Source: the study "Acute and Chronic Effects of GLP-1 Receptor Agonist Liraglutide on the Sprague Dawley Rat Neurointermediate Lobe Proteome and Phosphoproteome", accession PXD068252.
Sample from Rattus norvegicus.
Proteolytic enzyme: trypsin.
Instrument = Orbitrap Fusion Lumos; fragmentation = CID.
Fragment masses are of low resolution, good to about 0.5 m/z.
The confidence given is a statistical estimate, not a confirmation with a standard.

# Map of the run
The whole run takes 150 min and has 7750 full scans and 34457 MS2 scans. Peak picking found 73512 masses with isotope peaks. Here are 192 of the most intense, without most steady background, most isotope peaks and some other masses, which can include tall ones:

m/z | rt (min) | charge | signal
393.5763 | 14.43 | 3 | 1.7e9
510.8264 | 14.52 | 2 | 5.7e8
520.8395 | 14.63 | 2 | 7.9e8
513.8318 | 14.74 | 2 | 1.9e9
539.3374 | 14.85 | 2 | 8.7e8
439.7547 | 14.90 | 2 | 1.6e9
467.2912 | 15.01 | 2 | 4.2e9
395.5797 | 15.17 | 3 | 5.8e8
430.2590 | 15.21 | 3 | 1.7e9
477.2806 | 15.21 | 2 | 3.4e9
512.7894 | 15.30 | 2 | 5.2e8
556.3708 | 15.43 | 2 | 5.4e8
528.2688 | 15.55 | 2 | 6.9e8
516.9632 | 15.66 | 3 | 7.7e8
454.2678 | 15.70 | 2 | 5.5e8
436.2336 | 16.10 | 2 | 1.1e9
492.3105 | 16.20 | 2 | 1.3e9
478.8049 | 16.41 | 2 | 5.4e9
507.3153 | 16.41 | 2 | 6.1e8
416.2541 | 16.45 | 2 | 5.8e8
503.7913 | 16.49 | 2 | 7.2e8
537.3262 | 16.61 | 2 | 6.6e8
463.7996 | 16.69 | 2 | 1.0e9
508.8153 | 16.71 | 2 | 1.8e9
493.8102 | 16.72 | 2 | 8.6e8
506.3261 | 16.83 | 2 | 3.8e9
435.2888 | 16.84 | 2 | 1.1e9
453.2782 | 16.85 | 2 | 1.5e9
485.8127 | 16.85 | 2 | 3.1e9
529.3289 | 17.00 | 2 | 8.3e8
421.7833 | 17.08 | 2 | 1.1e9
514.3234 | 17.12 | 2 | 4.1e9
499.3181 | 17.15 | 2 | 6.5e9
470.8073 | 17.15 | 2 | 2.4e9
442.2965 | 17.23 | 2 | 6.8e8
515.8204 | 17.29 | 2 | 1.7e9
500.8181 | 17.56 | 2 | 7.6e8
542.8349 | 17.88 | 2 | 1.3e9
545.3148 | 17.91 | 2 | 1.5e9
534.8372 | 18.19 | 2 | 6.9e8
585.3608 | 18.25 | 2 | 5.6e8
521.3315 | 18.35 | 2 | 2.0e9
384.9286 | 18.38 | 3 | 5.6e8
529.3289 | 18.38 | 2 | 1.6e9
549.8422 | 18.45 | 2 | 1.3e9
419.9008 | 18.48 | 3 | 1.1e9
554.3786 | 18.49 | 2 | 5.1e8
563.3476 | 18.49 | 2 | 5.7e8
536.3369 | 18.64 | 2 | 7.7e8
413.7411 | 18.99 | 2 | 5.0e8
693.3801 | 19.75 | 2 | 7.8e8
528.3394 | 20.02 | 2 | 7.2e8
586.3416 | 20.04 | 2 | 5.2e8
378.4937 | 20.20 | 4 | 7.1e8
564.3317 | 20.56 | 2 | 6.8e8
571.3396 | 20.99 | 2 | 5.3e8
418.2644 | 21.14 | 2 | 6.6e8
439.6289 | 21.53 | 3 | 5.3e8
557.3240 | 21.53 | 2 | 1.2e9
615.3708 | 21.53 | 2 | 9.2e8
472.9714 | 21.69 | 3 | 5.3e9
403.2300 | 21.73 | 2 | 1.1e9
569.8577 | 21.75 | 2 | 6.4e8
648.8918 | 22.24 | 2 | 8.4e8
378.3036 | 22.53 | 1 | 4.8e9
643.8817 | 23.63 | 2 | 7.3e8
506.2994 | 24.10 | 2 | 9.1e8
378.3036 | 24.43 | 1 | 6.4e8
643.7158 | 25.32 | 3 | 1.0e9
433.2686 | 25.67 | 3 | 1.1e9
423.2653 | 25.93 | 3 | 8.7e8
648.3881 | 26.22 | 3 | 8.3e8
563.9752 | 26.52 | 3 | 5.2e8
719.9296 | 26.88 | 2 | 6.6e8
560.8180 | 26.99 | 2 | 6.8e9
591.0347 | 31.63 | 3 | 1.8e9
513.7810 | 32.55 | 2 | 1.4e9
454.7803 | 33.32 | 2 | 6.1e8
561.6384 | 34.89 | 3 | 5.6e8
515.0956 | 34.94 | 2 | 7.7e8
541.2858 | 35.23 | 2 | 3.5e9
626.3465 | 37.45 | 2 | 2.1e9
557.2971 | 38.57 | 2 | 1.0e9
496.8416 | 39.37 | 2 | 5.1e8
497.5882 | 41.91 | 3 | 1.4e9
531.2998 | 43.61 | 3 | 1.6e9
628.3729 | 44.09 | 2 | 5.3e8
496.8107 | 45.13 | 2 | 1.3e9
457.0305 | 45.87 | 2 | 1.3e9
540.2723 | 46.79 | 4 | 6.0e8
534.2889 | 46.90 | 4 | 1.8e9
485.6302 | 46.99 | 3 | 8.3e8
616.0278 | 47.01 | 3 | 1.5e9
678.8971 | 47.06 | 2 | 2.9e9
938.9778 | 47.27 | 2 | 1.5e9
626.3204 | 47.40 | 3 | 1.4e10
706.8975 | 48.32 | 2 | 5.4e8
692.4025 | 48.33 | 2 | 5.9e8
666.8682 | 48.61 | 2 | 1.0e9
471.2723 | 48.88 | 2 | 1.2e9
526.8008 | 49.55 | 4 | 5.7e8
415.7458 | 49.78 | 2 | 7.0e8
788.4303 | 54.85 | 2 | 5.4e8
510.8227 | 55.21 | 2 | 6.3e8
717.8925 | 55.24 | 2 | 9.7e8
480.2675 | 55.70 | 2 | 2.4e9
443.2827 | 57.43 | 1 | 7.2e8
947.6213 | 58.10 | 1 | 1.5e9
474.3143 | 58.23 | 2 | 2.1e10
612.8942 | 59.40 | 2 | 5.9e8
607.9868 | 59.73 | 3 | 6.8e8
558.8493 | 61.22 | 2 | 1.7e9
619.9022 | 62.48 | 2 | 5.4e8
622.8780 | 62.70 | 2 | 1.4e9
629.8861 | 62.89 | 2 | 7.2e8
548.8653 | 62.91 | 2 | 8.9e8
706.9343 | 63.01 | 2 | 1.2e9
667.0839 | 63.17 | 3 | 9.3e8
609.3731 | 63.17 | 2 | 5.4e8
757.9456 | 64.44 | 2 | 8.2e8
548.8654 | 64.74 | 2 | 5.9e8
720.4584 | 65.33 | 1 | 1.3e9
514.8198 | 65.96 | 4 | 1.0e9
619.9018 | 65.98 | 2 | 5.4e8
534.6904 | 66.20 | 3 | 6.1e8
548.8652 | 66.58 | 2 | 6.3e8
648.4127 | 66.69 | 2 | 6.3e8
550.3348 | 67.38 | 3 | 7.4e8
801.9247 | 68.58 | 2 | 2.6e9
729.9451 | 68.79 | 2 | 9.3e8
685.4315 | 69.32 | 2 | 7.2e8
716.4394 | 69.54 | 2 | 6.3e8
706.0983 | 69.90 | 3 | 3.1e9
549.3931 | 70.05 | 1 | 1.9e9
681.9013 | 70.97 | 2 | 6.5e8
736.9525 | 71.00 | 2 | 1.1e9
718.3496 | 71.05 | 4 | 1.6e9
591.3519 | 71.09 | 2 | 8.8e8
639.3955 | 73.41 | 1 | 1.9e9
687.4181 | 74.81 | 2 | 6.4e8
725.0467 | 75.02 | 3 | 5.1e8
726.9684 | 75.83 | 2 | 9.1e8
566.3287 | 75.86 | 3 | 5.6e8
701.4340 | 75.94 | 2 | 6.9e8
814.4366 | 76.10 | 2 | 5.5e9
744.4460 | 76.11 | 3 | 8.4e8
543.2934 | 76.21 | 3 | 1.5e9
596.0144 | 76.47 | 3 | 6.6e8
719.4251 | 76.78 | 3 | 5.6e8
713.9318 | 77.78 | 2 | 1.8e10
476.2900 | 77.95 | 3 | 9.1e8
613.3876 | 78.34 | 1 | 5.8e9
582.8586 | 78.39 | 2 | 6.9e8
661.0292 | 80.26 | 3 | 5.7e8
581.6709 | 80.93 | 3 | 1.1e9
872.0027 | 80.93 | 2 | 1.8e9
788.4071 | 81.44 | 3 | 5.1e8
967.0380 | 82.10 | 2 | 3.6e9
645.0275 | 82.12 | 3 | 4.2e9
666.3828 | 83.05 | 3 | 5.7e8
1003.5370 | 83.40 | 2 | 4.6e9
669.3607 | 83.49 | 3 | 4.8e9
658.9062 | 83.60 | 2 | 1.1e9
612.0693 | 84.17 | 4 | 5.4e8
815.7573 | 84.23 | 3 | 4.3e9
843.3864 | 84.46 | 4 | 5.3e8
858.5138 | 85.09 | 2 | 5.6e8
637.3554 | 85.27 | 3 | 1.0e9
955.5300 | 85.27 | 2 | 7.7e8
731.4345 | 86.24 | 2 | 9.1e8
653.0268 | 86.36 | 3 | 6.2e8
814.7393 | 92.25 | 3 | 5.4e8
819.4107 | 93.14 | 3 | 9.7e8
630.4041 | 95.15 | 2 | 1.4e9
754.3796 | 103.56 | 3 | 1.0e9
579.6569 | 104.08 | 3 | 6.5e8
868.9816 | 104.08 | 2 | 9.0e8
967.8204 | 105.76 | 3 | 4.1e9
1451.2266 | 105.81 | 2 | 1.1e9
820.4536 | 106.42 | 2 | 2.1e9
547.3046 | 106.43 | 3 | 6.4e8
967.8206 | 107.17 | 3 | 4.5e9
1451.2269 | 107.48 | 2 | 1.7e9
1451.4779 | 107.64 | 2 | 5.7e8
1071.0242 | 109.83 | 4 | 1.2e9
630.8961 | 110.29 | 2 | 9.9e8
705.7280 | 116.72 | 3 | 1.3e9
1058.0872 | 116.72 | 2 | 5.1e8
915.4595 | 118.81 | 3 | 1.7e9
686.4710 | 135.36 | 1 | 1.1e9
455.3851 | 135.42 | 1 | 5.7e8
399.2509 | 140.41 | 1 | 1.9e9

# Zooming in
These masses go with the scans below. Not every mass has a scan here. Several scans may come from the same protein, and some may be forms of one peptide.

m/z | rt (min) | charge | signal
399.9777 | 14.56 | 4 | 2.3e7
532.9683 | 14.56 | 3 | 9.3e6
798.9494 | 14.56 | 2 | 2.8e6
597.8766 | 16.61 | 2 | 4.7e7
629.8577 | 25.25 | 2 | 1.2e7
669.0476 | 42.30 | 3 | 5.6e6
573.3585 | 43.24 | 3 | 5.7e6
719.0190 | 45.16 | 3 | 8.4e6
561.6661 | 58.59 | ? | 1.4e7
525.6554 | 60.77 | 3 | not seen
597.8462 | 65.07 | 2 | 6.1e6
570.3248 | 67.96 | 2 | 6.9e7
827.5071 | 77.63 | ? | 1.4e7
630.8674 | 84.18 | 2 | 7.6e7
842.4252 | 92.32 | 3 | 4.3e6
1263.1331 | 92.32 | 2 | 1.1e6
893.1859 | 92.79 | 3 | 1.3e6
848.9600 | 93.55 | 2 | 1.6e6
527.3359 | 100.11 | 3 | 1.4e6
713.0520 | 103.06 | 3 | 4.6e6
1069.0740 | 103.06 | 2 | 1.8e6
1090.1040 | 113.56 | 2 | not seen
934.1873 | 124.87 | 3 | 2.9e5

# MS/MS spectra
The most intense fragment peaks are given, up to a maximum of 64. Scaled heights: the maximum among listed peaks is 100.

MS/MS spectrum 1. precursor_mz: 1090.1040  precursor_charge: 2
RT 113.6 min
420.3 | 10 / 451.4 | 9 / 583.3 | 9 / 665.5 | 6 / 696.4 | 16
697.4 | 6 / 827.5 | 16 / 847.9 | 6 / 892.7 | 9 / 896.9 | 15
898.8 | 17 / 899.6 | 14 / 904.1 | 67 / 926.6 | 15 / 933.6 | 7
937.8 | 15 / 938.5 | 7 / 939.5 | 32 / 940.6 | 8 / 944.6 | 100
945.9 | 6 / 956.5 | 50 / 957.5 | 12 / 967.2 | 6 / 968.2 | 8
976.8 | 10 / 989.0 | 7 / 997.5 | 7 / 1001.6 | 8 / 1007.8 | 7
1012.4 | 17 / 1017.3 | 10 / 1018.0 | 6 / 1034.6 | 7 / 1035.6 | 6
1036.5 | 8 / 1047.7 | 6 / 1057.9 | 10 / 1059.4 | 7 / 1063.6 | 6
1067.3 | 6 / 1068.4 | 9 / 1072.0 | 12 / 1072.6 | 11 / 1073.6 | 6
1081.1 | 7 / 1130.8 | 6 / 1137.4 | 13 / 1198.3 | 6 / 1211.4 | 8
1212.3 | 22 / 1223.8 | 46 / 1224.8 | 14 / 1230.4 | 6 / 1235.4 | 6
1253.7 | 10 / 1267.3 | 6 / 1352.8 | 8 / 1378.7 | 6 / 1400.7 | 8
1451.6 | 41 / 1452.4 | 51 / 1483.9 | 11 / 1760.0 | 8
Sequence: [TMTpro]-DYIMEPSIFNTLK[TMTpro]
Probability correct: 0.99
Source protein: Negative elongation factor complex member C/D (Nelfcd, A0A8I6B5Y3)
Identified fragments:
956.5 b5
1223.8 y8
696.4 b3
827.5 b4
926.6 y5
1224.8 y8 isotope
957.5 b5 isotope
1483.9 y10
1253.7 b8
420.3 b1
583.3 b2
451.4 y1
1400.7 b9
1760.0 y12
1352.8 y9
938.5 b5-H2O
1081.1 parent-H2O^2+
697.4 b3 isotope
665.5 y3

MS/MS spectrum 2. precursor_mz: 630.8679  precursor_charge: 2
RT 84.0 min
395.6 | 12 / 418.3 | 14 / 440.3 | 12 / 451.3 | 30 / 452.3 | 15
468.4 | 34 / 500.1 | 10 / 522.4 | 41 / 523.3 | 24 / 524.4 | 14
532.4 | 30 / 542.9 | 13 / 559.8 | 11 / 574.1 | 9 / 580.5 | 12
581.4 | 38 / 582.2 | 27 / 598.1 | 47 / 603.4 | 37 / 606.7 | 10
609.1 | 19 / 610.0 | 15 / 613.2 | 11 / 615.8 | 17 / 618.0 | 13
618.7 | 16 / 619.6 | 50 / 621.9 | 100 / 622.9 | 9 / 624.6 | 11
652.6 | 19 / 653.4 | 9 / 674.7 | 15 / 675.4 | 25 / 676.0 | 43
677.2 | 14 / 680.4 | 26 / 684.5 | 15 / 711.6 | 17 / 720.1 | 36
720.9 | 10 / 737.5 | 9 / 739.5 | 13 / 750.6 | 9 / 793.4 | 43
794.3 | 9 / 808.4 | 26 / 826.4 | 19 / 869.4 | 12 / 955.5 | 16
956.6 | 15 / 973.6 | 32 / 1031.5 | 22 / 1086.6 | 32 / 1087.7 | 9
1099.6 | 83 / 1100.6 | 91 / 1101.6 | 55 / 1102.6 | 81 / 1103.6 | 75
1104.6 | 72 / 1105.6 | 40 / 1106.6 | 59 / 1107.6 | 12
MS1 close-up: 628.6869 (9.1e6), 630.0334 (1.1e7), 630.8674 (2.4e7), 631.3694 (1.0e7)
Sequence: [TMTpro]-YIASSFLR
Probability correct: 0.99
Source protein: Ig lambda-2 chain C region (P20767)
Identified fragments:
621.9 parent-H2O^2+
793.4 y7
522.4 y4
581.4 b2
468.4 b1
1086.6 b7
973.6 b6
680.4 y6
652.6 b3
826.4 b5
955.5 b6-H2O
418.3 y3-NH3
739.5 b4
440.3 a1
1087.7 b7 isotope
794.3 y7 isotope
653.4 b3 isotope

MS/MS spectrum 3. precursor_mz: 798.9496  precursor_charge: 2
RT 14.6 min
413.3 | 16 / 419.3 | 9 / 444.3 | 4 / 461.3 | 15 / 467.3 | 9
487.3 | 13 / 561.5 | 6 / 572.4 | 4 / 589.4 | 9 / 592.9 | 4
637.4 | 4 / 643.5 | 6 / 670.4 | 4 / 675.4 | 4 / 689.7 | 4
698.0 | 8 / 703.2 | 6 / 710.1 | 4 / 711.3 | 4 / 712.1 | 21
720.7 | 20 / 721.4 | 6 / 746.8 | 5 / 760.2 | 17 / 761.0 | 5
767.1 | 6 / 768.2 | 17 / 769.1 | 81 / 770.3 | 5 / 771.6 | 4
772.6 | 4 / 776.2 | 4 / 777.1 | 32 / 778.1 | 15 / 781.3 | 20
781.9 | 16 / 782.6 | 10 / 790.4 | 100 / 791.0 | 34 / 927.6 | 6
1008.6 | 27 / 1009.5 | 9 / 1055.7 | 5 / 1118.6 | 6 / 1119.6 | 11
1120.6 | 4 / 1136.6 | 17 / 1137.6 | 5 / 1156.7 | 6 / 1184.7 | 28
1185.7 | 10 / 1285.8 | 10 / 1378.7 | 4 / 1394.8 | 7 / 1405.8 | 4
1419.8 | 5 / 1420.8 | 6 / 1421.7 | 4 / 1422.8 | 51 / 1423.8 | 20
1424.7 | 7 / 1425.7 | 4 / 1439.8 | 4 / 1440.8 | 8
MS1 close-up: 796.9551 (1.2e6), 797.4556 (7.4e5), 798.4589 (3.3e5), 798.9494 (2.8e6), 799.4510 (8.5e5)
Sequence: [TMTpro]-RQPLQQETHR
Probability correct: 0.99
Source protein: Follistatin-like 4 (Fstl4, A0A8I5ZYD0)
Identified fragments:
790.4 parent-H2O^2+
1422.8 b9
1184.7 b7
1008.6 y8
712.1 b9^2+
1423.8 b9 isotope
781.3 y6-NH3
1136.6 y9
413.3 y3
461.3 b1
1119.6 y9-NH3
1285.8 b8
1185.7 b7 isotope
1009.5 y8 isotope
589.4 b2
1394.8 a9
1156.7 a7
927.6 b5
561.5 a2
1118.6 y9-H2O
1055.7 b6
1137.6 y9 isotope
1405.8 b9-NH3
670.4 y5
572.4 b2-NH3
1120.6 y9-NH3 isotope

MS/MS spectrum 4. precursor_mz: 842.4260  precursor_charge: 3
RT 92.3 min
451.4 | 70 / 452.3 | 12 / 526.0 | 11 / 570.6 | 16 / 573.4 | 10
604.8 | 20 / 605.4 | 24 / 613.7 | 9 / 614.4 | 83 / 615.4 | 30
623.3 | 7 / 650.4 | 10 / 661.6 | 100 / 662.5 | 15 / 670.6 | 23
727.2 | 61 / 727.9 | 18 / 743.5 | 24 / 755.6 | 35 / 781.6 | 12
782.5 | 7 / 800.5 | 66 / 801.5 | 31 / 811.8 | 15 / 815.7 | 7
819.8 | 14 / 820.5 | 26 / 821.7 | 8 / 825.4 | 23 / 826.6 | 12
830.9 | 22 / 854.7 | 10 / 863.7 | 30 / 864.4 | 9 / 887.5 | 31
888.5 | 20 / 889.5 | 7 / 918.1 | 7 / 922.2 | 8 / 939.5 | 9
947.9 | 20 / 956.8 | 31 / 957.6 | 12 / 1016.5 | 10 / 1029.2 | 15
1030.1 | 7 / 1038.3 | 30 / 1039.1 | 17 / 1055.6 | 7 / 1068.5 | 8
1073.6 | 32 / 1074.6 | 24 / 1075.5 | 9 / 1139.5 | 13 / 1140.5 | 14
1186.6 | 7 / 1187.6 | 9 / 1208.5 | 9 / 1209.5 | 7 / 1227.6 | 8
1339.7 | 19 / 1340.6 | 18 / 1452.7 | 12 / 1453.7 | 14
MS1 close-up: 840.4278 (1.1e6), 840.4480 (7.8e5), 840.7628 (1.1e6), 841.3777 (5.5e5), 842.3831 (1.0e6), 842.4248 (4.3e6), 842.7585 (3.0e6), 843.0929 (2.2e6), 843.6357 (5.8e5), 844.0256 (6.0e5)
Sequence: [TMTpro]-DTEMGTEASILGESGEYK[TMTpro]
Probability correct: 0.99
Source protein: Peptidyl-tRNA hydrolase 2, mitochondrial (Ptrh2, F6S1A7)
Identified fragments:
661.6 b10-H2O^2+
614.4 y2
451.4 y1
800.5 y4
727.2 b11^2+
755.6 b12^2+
1073.6 y7
956.8 b16^2+
887.5 y5
801.5 y4 isotope
615.4 y2 isotope
1038.3 b17^2+
863.7 b14^2+
743.5 y3
1074.6 y7 isotope
670.6 b10^2+
888.5 y5 isotope
1339.7 b10
1340.6 b10 isotope
1029.2 b17-H2O^2+
819.8 b13^2+
1453.7 b11 isotope
1139.5 b8
452.3 y1 isotope
1452.7 b11
1016.5 y6
650.4 b3 or y9^2+
613.7 b9^2+
1208.5 b9-H2O
939.5 b6
1068.5 b7
1209.5 b9-H2O isotope
1055.6 y7-H2O
1186.6 y8

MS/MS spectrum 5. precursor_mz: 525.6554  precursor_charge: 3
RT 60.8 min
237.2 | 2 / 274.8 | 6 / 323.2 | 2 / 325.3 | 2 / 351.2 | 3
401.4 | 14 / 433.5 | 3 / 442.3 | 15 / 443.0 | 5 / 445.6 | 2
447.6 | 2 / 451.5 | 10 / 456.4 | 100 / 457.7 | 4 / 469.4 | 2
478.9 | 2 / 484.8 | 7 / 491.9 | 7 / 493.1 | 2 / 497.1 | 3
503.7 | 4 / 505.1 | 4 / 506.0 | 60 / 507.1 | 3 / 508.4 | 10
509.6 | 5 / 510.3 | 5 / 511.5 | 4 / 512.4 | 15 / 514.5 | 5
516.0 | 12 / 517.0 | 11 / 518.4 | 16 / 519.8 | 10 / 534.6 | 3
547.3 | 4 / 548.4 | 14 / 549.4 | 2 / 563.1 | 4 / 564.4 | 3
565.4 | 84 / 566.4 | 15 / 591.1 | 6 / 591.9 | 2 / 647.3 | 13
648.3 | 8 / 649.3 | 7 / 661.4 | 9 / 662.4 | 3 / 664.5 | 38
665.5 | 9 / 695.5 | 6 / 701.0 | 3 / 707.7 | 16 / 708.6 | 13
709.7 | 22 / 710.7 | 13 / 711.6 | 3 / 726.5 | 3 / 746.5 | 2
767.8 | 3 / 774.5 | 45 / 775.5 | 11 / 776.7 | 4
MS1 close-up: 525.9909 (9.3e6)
Sequence: [TMTpro]-IENIHVGGK[TMTpro]
Probability correct: 0.99
Source protein: AP-3 complex subunit beta (Ap3b1, A0ABK0LIE5)
Identified fragments:
456.4 b5^2+
565.4 y3
506.0 b6^2+
774.5 b4
664.5 y4
566.4 y3 isotope
548.4 y3-NH3
401.4 y5^2+
775.5 b4 isotope
451.5 y1
519.8 parent-H2O^3+
508.4 y2
665.5 y4 isotope
661.4 b3
662.4 b3 isotope
549.4 y3-NH3 isotope

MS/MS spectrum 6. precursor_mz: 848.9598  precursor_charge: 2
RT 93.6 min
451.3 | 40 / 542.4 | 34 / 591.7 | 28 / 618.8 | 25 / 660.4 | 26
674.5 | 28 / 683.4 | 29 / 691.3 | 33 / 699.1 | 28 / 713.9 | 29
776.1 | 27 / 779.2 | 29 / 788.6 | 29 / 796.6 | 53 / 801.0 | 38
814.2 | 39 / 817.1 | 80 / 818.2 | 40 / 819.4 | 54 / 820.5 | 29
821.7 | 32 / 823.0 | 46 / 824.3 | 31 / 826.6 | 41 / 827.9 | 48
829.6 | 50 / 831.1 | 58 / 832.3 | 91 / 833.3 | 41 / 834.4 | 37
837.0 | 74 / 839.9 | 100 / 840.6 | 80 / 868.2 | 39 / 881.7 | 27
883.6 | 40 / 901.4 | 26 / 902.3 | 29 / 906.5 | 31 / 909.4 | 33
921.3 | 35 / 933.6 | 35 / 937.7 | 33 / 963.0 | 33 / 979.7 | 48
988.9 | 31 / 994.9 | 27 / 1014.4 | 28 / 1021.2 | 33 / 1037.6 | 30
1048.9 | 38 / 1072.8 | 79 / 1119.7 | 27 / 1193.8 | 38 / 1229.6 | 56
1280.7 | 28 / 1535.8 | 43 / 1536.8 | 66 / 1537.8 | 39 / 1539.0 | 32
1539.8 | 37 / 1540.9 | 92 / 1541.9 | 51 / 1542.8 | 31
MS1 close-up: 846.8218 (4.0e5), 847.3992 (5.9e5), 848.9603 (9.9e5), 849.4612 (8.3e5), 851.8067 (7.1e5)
Sequence: [TMTpro]-YTNLLQGWQNR
Probability correct: 0.98
Source protein: Oxysterol-binding protein (Osbpl10, F1LWM8)
Identified fragments:
839.9 parent-H2O^2+
1229.6 y10
796.6 b4
451.3 y7^2+
909.4 b5
1037.6 b6
788.6 y6
683.4 b3
779.2 b4-NH3
1280.7 b8
1014.4 y8
901.4 y7
660.4 y5

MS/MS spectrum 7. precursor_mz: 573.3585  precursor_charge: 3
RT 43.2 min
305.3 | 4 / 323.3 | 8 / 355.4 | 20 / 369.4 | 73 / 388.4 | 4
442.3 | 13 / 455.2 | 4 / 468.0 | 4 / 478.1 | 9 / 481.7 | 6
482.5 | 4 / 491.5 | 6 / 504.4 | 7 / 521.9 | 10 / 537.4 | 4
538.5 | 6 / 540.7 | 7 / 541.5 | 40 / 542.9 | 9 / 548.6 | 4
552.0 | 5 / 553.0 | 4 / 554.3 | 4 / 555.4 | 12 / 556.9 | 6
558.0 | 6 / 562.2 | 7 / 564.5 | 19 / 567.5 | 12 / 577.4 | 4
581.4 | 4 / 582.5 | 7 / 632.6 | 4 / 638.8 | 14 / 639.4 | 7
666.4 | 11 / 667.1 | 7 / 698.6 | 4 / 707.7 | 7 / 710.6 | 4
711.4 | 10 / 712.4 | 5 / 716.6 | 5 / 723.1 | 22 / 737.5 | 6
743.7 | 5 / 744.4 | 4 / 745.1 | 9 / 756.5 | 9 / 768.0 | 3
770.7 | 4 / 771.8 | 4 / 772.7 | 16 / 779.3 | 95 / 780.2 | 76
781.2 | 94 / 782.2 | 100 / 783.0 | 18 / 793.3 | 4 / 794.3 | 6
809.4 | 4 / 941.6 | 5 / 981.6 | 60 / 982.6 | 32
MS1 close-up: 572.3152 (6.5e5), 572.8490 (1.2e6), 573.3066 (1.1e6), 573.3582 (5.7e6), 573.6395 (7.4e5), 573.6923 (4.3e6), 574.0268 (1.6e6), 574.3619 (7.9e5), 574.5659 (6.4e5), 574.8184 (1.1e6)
Sequence: [TMTpro]-K[TMTpro]PGAGGSPALVR
Probability correct: 0.98
Source protein: MAP7 domain-containing protein 1 (Map7d1, A0A8I5ZM56)
Identified fragments:
369.4 b1^2+ or y3-H2O
981.6 y11
982.6 y11 isotope
723.1 b10^2+
772.7 b11^2+
567.5 parent-H2O^3+
555.4 y5
666.4 b9^2+
756.5 y8
582.5 b7^2+
491.5 y11^2+
737.5 b1
537.4 y5-H2O

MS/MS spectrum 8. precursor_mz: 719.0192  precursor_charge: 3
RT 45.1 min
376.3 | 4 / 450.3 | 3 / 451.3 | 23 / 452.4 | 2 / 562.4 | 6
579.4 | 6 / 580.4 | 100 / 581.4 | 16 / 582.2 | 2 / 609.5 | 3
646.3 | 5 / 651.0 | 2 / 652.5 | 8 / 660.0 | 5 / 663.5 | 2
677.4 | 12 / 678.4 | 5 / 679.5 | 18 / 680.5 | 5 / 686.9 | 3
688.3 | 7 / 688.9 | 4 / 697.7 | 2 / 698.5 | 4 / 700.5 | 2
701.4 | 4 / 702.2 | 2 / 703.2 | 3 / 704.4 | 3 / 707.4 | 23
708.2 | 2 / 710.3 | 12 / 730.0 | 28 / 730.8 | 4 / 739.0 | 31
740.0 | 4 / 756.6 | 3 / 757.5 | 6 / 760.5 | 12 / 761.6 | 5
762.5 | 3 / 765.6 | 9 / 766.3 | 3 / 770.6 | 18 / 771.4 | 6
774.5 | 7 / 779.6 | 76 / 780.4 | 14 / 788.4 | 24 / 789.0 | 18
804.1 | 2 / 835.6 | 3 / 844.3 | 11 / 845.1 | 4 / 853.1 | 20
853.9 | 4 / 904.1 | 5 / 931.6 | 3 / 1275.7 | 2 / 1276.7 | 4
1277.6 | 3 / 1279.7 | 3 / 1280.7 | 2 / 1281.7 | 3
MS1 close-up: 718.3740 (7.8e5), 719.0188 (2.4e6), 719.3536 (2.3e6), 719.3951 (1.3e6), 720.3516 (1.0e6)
Sequence: NSFTC[Carbamidomethyl]QVTHEGNTVEK[TMTpro]
Probability correct: 0.99
Source protein: Ig lambda-2 chain C region (P20767)
Identified fragments:
580.4 y2
779.6 b14-H2O^2+
739.0 b13^2+
730.0 b13-H2O^2+
788.4 b14^2+
451.3 y1
853.1 b15^2+
679.5 y3
581.4 y2 isotope
710.3 a6
688.3 b12^2+
562.4 y2-H2O
660.0 y9^2+
904.1 y13^2+
680.5 y3 isotope
450.3 b4
609.5 y8^2+
452.4 y1 isotope

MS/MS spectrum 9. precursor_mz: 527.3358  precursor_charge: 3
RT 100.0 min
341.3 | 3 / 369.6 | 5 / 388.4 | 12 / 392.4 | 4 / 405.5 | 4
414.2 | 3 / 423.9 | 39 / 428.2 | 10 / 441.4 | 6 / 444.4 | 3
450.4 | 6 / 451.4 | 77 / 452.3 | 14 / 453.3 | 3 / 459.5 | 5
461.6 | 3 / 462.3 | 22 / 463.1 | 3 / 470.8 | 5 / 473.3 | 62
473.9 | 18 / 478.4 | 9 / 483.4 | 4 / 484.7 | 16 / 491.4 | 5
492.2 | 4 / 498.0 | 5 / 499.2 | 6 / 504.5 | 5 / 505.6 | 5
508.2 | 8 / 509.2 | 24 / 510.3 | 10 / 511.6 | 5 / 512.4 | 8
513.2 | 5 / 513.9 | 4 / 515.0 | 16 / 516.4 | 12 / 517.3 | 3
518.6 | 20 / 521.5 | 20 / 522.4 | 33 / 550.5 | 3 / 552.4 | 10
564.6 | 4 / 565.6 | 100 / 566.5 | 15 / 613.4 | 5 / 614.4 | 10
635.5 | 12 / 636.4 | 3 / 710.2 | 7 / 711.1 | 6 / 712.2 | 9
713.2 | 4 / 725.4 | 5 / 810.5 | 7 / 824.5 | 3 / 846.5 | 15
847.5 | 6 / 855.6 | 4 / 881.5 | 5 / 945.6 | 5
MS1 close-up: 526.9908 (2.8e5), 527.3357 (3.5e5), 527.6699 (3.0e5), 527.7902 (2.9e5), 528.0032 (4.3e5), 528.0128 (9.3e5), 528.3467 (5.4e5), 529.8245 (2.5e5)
Sequence: [TMTpro]-EVLEAVLAK[TMTpro]
Probability correct: 0.55
Other contenders: [TMTpro]-VEEALVLAK[TMTpro] (0.05)
More than one peptide fits the precursor and some of the fragments.
Identified fragments (best match):
565.6 b8^2+
451.4 y1
473.3 b6^2+
423.9 b5^2+
522.4 y2
846.5 b5
452.3 y1 isotope
635.5 y3
388.4 b4^2+
847.5 b5 isotope
945.6 b6
636.4 y3 isotope

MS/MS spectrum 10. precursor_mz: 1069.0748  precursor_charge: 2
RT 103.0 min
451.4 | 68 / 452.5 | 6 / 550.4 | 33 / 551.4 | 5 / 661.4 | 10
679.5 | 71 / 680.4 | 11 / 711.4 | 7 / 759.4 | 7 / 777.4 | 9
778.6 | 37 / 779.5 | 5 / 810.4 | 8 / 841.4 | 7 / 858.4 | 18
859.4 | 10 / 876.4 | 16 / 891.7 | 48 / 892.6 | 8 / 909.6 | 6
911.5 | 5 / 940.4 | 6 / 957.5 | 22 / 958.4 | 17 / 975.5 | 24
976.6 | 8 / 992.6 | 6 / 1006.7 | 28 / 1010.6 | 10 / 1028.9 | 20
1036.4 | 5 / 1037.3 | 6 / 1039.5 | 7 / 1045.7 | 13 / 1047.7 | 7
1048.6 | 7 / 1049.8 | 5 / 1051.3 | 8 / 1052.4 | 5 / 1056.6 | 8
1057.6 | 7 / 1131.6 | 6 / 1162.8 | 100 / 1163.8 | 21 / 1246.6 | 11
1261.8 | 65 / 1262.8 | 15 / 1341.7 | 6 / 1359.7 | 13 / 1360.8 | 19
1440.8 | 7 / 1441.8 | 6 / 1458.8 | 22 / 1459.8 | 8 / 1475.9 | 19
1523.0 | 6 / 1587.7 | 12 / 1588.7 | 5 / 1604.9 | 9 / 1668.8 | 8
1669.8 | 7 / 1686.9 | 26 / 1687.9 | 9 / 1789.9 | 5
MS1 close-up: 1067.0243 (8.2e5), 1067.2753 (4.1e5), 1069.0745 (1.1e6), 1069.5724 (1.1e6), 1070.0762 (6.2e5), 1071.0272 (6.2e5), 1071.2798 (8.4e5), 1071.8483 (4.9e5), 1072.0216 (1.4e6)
Sequence: M[Oxidation]SINAEDVVVGDLVEVK[TMTpro]
Probability correct: 0.99
Source protein: Sodium/potassium-transporting ATPase subunit alpha-1 (Atp1a1, P06685)
Identified fragments:
1162.8 y8
679.5 y3
451.4 y1
1261.8 y9
891.7 y5
778.6 y4
550.4 y2
1006.7 y6
1686.9 b16
975.5 b9
1458.8 b14
957.5 b9-H2O
1163.8 y8 isotope
1360.8 y10
1475.9 y11
858.4 b8-H2O
958.4 b9-H2O isotope
876.4 b8
1262.8 y9 isotope
1045.7 y7-H2O
1359.7 b13
1587.7 b15
680.4 y3 isotope
1246.6 b12
661.4 y3-H2O
859.4 b8-H2O isotope
1604.9 y12
777.4 b7
1687.9 b16 isotope
1056.6 b10-H2O
892.6 y5 isotope
1459.8 b14 isotope
976.6 b9 isotope
1668.8 b16-H2O
1440.8 b14-H2O
759.4 b7-H2O
1131.6 b11
452.5 y1 isotope
1341.7 b13-H2O
1588.7 b15 isotope
1789.9 y14
551.4 y2 isotope
779.5 y4 isotope

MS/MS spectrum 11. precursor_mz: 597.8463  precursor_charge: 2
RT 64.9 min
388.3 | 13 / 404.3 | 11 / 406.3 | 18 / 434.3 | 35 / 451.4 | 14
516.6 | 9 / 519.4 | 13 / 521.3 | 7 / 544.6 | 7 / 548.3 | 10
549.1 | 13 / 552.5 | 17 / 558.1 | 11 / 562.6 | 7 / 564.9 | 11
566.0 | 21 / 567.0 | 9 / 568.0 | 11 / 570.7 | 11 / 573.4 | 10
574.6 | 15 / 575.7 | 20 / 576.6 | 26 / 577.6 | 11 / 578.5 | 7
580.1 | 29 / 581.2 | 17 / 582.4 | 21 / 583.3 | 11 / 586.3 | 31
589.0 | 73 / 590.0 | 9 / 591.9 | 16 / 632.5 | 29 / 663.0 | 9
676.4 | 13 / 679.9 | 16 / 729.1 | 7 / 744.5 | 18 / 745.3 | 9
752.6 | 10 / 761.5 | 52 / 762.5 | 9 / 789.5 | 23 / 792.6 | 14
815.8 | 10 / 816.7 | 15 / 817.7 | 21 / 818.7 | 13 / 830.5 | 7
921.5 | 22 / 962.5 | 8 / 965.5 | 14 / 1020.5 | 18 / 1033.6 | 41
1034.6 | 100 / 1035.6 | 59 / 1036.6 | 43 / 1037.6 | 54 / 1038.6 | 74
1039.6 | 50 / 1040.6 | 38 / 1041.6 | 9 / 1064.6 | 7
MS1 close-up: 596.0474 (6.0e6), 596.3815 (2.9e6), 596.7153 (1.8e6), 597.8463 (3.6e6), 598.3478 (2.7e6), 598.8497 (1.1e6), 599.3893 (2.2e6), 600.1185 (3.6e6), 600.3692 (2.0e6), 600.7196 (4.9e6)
Sequence: [TMTpro]-TLLEC[Carbamidomethyl]VR
Probability correct: 0.95
Source protein: Vacuolar protein sorting-associated protein 51 homolog (Vps51, A6HZC7)
Identified fragments:
589.0 parent-H2O^2+
761.5 b4
434.3 y3
632.5 b3
789.5 y6
921.5 b5
406.3 b1
1020.5 b6
519.4 b2
676.4 y5
762.5 b4 isotope

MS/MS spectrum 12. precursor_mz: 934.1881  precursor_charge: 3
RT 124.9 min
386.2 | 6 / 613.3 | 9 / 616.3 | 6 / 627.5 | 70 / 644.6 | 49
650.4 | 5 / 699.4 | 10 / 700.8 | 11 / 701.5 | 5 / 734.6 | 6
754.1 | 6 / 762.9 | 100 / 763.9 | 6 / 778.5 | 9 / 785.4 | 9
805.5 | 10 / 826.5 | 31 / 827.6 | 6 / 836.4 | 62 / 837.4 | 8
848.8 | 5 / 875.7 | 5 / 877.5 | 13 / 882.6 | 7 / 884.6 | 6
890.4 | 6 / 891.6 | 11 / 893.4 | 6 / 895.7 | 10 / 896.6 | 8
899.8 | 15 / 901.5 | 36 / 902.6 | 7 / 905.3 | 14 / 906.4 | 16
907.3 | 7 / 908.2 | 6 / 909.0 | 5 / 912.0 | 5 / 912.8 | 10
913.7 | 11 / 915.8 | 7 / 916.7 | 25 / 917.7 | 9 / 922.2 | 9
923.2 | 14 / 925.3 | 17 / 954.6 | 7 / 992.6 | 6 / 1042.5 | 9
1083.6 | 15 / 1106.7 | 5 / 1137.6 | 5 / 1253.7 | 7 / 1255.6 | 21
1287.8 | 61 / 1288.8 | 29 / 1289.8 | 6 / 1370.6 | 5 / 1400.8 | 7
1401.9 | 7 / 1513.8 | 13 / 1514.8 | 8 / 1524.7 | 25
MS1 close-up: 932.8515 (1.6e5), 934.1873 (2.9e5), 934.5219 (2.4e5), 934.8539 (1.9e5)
Sequence: [TMTpro]-TPFAGVDNFFIPPTNLIINHIR
Probability correct: 0.90
Source protein: Follistatin-like 4 (Fstl4, A0A8I5ZYD0)
Identified fragments:
627.5 b9^2+
1287.8 y11
644.6 y11^2+
1288.8 y11 isotope
905.3 y15^2+ or b14^2+
1513.8 b11
877.5 b6
700.8 y12^2+ or b10^2+
778.5 b5
1514.8 b11 isotope
1253.7 b9
650.4 b3
1106.7 b8

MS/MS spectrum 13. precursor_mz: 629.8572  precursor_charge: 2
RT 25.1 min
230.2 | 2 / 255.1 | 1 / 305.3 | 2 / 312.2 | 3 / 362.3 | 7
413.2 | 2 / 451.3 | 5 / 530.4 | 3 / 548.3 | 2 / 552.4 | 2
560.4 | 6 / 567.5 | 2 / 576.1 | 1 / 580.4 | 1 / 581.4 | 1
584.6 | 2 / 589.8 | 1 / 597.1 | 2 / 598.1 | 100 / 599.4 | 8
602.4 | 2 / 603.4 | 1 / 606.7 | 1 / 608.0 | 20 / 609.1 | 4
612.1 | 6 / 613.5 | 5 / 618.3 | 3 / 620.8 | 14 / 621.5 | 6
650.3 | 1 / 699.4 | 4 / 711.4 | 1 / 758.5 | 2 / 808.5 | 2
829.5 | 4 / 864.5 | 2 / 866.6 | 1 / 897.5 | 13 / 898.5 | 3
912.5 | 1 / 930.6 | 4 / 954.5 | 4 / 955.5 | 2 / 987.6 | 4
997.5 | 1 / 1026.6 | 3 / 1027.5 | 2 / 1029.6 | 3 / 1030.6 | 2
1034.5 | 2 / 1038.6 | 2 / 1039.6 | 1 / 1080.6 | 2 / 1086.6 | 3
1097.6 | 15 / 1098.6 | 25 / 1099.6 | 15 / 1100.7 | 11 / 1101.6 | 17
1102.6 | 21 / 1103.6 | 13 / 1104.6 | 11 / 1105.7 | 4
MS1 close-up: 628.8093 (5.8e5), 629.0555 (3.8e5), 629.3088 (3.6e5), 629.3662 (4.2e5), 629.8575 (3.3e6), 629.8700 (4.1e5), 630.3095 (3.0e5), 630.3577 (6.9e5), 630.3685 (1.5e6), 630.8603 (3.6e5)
Sequence: [TMTpro]-GPTPTATGPR
Probability correct: 0.90
Source protein: MAP7 domain-containing protein 1 (Map7d1, A0A8I5ZM56)
Identified fragments:
620.8 parent-H2O^2+
897.5 y9
362.3 b1
560.4 b3
699.4 y7
829.5 b6
987.6 b8
930.6 b7
312.2 y3-NH3
898.5 y9 isotope
758.5 b5

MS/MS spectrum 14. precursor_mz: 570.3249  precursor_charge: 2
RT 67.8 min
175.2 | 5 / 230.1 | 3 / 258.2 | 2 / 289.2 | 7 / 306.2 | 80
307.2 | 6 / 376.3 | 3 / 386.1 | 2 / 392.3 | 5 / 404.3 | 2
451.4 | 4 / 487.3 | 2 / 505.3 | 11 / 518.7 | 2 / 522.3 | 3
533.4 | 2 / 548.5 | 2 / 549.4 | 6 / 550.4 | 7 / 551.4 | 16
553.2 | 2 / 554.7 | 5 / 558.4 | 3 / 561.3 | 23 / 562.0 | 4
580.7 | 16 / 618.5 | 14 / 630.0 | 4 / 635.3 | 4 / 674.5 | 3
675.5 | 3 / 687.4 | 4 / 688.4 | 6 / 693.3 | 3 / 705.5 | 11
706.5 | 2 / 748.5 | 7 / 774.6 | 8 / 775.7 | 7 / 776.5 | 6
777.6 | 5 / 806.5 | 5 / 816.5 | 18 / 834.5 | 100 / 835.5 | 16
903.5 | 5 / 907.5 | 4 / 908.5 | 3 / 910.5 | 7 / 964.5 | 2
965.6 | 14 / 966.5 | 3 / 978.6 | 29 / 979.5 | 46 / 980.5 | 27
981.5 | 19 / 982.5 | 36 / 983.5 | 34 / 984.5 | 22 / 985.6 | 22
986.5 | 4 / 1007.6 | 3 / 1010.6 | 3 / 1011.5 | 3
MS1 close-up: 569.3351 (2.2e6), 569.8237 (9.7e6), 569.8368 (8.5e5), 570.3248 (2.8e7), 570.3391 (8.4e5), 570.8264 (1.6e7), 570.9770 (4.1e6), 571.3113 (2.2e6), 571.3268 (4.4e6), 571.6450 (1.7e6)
Sequence: [TMTpro]-SLLSEMR
Probability correct: 0.99
Source protein: Solute carrier family 35 member G2 (Slc35g2, Q5M7A3)
Identified fragments:
834.5 b5
306.2 y2
561.3 parent-H2O^2+
816.5 b5-H2O
835.5 b5 isotope
965.6 b6
618.5 b3
505.3 b2 or y4-NH3
705.5 b4
289.2 y2-NH3
748.5 y6
806.5 a5
392.3 b1
175.2 y1
687.4 b4-H2O
635.3 y5
522.3 y4
966.5 b6 isotope
706.5 b4 isotope
487.3 b2-H2O

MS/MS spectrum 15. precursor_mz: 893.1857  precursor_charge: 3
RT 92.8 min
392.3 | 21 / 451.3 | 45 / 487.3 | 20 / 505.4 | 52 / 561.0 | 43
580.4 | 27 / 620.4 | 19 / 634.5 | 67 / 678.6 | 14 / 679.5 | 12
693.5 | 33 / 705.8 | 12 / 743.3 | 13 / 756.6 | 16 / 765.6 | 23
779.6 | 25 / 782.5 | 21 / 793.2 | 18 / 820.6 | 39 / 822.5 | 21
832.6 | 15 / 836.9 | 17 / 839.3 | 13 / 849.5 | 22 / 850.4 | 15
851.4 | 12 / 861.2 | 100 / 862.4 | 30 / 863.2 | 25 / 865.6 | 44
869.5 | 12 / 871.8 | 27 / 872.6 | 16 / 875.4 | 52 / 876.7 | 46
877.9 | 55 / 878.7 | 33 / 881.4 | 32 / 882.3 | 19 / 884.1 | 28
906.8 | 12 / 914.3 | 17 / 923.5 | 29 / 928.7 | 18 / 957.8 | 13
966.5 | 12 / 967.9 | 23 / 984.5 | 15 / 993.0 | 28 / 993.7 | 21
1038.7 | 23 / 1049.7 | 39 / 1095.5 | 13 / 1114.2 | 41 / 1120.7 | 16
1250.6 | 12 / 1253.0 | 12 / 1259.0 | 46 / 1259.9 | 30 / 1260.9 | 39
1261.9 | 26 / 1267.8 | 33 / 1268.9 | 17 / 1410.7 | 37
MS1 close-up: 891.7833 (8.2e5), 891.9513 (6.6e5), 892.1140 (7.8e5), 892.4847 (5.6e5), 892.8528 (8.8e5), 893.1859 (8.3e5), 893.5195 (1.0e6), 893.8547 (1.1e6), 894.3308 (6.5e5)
Sequence: [TMTpro]-K[TMTpro]VVGQFPFQDTELEK[TMTpro]
Probability correct: 0.99
Source protein: Exocyst complex component (Exoc6b, A0ABK0M2U2)
Identified fragments:
634.5 b6^2+
877.9 b10^2+
451.3 y1
561.0 b5^2+
1114.2 b14^2+
1049.7 b13^2+
820.6 b9^2+
1410.7 y9
1267.8 b6
693.5 y3
923.5 y5
993.0 b12^2+
580.4 y2
779.6 y10^2+
1038.7 y6
822.5 y4
928.7 b11^2+
1268.9 b6 isotope
756.6 b8^2+
1120.7 b5
705.8 y9^2+

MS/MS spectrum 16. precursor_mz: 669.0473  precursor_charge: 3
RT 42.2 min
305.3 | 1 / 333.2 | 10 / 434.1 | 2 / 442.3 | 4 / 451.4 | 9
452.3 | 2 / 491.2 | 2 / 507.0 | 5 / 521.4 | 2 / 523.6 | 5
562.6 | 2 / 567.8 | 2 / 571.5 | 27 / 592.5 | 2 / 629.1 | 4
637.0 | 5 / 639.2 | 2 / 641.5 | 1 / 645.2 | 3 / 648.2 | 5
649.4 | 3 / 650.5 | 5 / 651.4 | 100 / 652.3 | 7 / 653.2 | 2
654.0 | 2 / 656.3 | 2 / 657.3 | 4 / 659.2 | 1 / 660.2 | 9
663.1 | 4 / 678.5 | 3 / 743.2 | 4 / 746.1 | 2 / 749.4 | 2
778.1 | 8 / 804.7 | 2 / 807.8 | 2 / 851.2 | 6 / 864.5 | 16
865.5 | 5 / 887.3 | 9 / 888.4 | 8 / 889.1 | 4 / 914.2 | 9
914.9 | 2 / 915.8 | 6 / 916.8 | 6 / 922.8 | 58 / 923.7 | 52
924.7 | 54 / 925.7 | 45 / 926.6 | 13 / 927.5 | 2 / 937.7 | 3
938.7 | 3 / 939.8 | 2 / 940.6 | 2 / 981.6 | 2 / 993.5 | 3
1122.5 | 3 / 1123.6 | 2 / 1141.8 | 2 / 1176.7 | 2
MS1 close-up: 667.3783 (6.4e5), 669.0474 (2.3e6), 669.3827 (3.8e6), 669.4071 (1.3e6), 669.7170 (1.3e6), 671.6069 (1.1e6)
Sequence: [TMTpro]-SEEVDEEK[TMTpro]K[TMTpro]
Probability correct: 0.90
Source protein: Tyrosine-protein kinase BAZ1B (Baz1b, A6J0E2)
Identified fragments:
571.5 y4^2+
864.5 b5
451.4 y1
778.1 b8^2+
650.5 b3
865.5 b5 isotope
507.0 y3^2+
629.1 y5^2+
442.3 y2^2+
743.2 y7^2+
678.5 y6^2+
1122.5 b7
993.5 b6
521.4 b2
749.4 b4
1141.8 y4
452.3 y1 isotope
1123.6 b7 isotope

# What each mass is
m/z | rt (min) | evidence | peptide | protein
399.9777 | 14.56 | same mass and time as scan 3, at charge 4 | [TMTpro]-RQPLQQETHR | Fstl4
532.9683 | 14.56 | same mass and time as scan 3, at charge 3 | [TMTpro]-RQPLQQETHR | Fstl4
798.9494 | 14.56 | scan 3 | [TMTpro]-RQPLQQETHR | Fstl4
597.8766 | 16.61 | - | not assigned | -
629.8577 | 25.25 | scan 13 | [TMTpro]-GPTPTATGPR | Map7d1
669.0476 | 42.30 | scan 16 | [TMTpro]-SEEVDEEK[TMTpro]K[TMTpro] | Baz1b
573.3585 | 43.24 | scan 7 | [TMTpro]-K[TMTpro]PGAGGSPALVR | Map7d1
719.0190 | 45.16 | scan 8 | NSFTC[Carbamidomethyl]QVTHEGNTVEK[TMTpro] | Ig lambda-2 chain C region (P20767)
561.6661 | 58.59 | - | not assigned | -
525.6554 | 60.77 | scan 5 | [TMTpro]-IENIHVGGK[TMTpro] | Ap3b1
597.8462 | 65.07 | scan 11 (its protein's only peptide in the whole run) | [TMTpro]-TLLEC[Carbamidomethyl]VR | Vps51 (rests on one peptide)
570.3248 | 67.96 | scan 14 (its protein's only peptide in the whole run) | [TMTpro]-SLLSEMR | Slc35g2 (rests on one peptide)
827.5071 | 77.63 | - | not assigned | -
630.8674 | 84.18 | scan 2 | [TMTpro]-YIASSFLR | Ig lambda-2 chain C region (P20767)
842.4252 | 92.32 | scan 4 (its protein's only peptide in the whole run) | [TMTpro]-DTEMGTEASILGESGEYK[TMTpro] | Ptrh2 (rests on one peptide)
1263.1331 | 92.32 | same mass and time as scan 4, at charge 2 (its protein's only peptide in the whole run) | [TMTpro]-DTEMGTEASILGESGEYK[TMTpro] | Ptrh2 (rests on one peptide)
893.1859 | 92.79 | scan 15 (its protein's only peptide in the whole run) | [TMTpro]-K[TMTpro]VVGQFPFQDTELEK[TMTpro] | Exoc6b (rests on one peptide)
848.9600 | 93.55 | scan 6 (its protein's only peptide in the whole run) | [TMTpro]-YTNLLQGWQNR | Osbpl10 (rests on one peptide)
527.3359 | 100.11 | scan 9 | [TMTpro]-EVLEAVLAK[TMTpro] (uncertain) | -
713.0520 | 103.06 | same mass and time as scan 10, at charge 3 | M[Oxidation]SINAEDVVVGDLVEVK[TMTpro] | Atp1a1
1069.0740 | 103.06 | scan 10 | M[Oxidation]SINAEDVVVGDLVEVK[TMTpro] | Atp1a1
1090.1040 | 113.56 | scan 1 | [TMTpro]-DYIMEPSIFNTLK[TMTpro] | Nelfcd
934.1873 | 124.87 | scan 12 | [TMTpro]-TPFAGVDNFFIPPTNLIINHIR | Fstl4

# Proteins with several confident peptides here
- Scans 2 and 8: 2 peptides of Ig lambda-2 chain C region (P20767). These scans cover residues 64-71 and 81-96 of its 104 residues.
- Scans 3 and 12: 2 peptides of Follistatin-like 4 (Fstl4, A0A8I5ZYD0). These scans cover residues 158-167 and 587-608 of its 841 residues.
- Scans 7 and 13: 2 peptides of MAP7 domain-containing protein 1 (Map7d1, A0A8I5ZM56). These scans cover residues 97-106 and 395-406 of its 849 residues.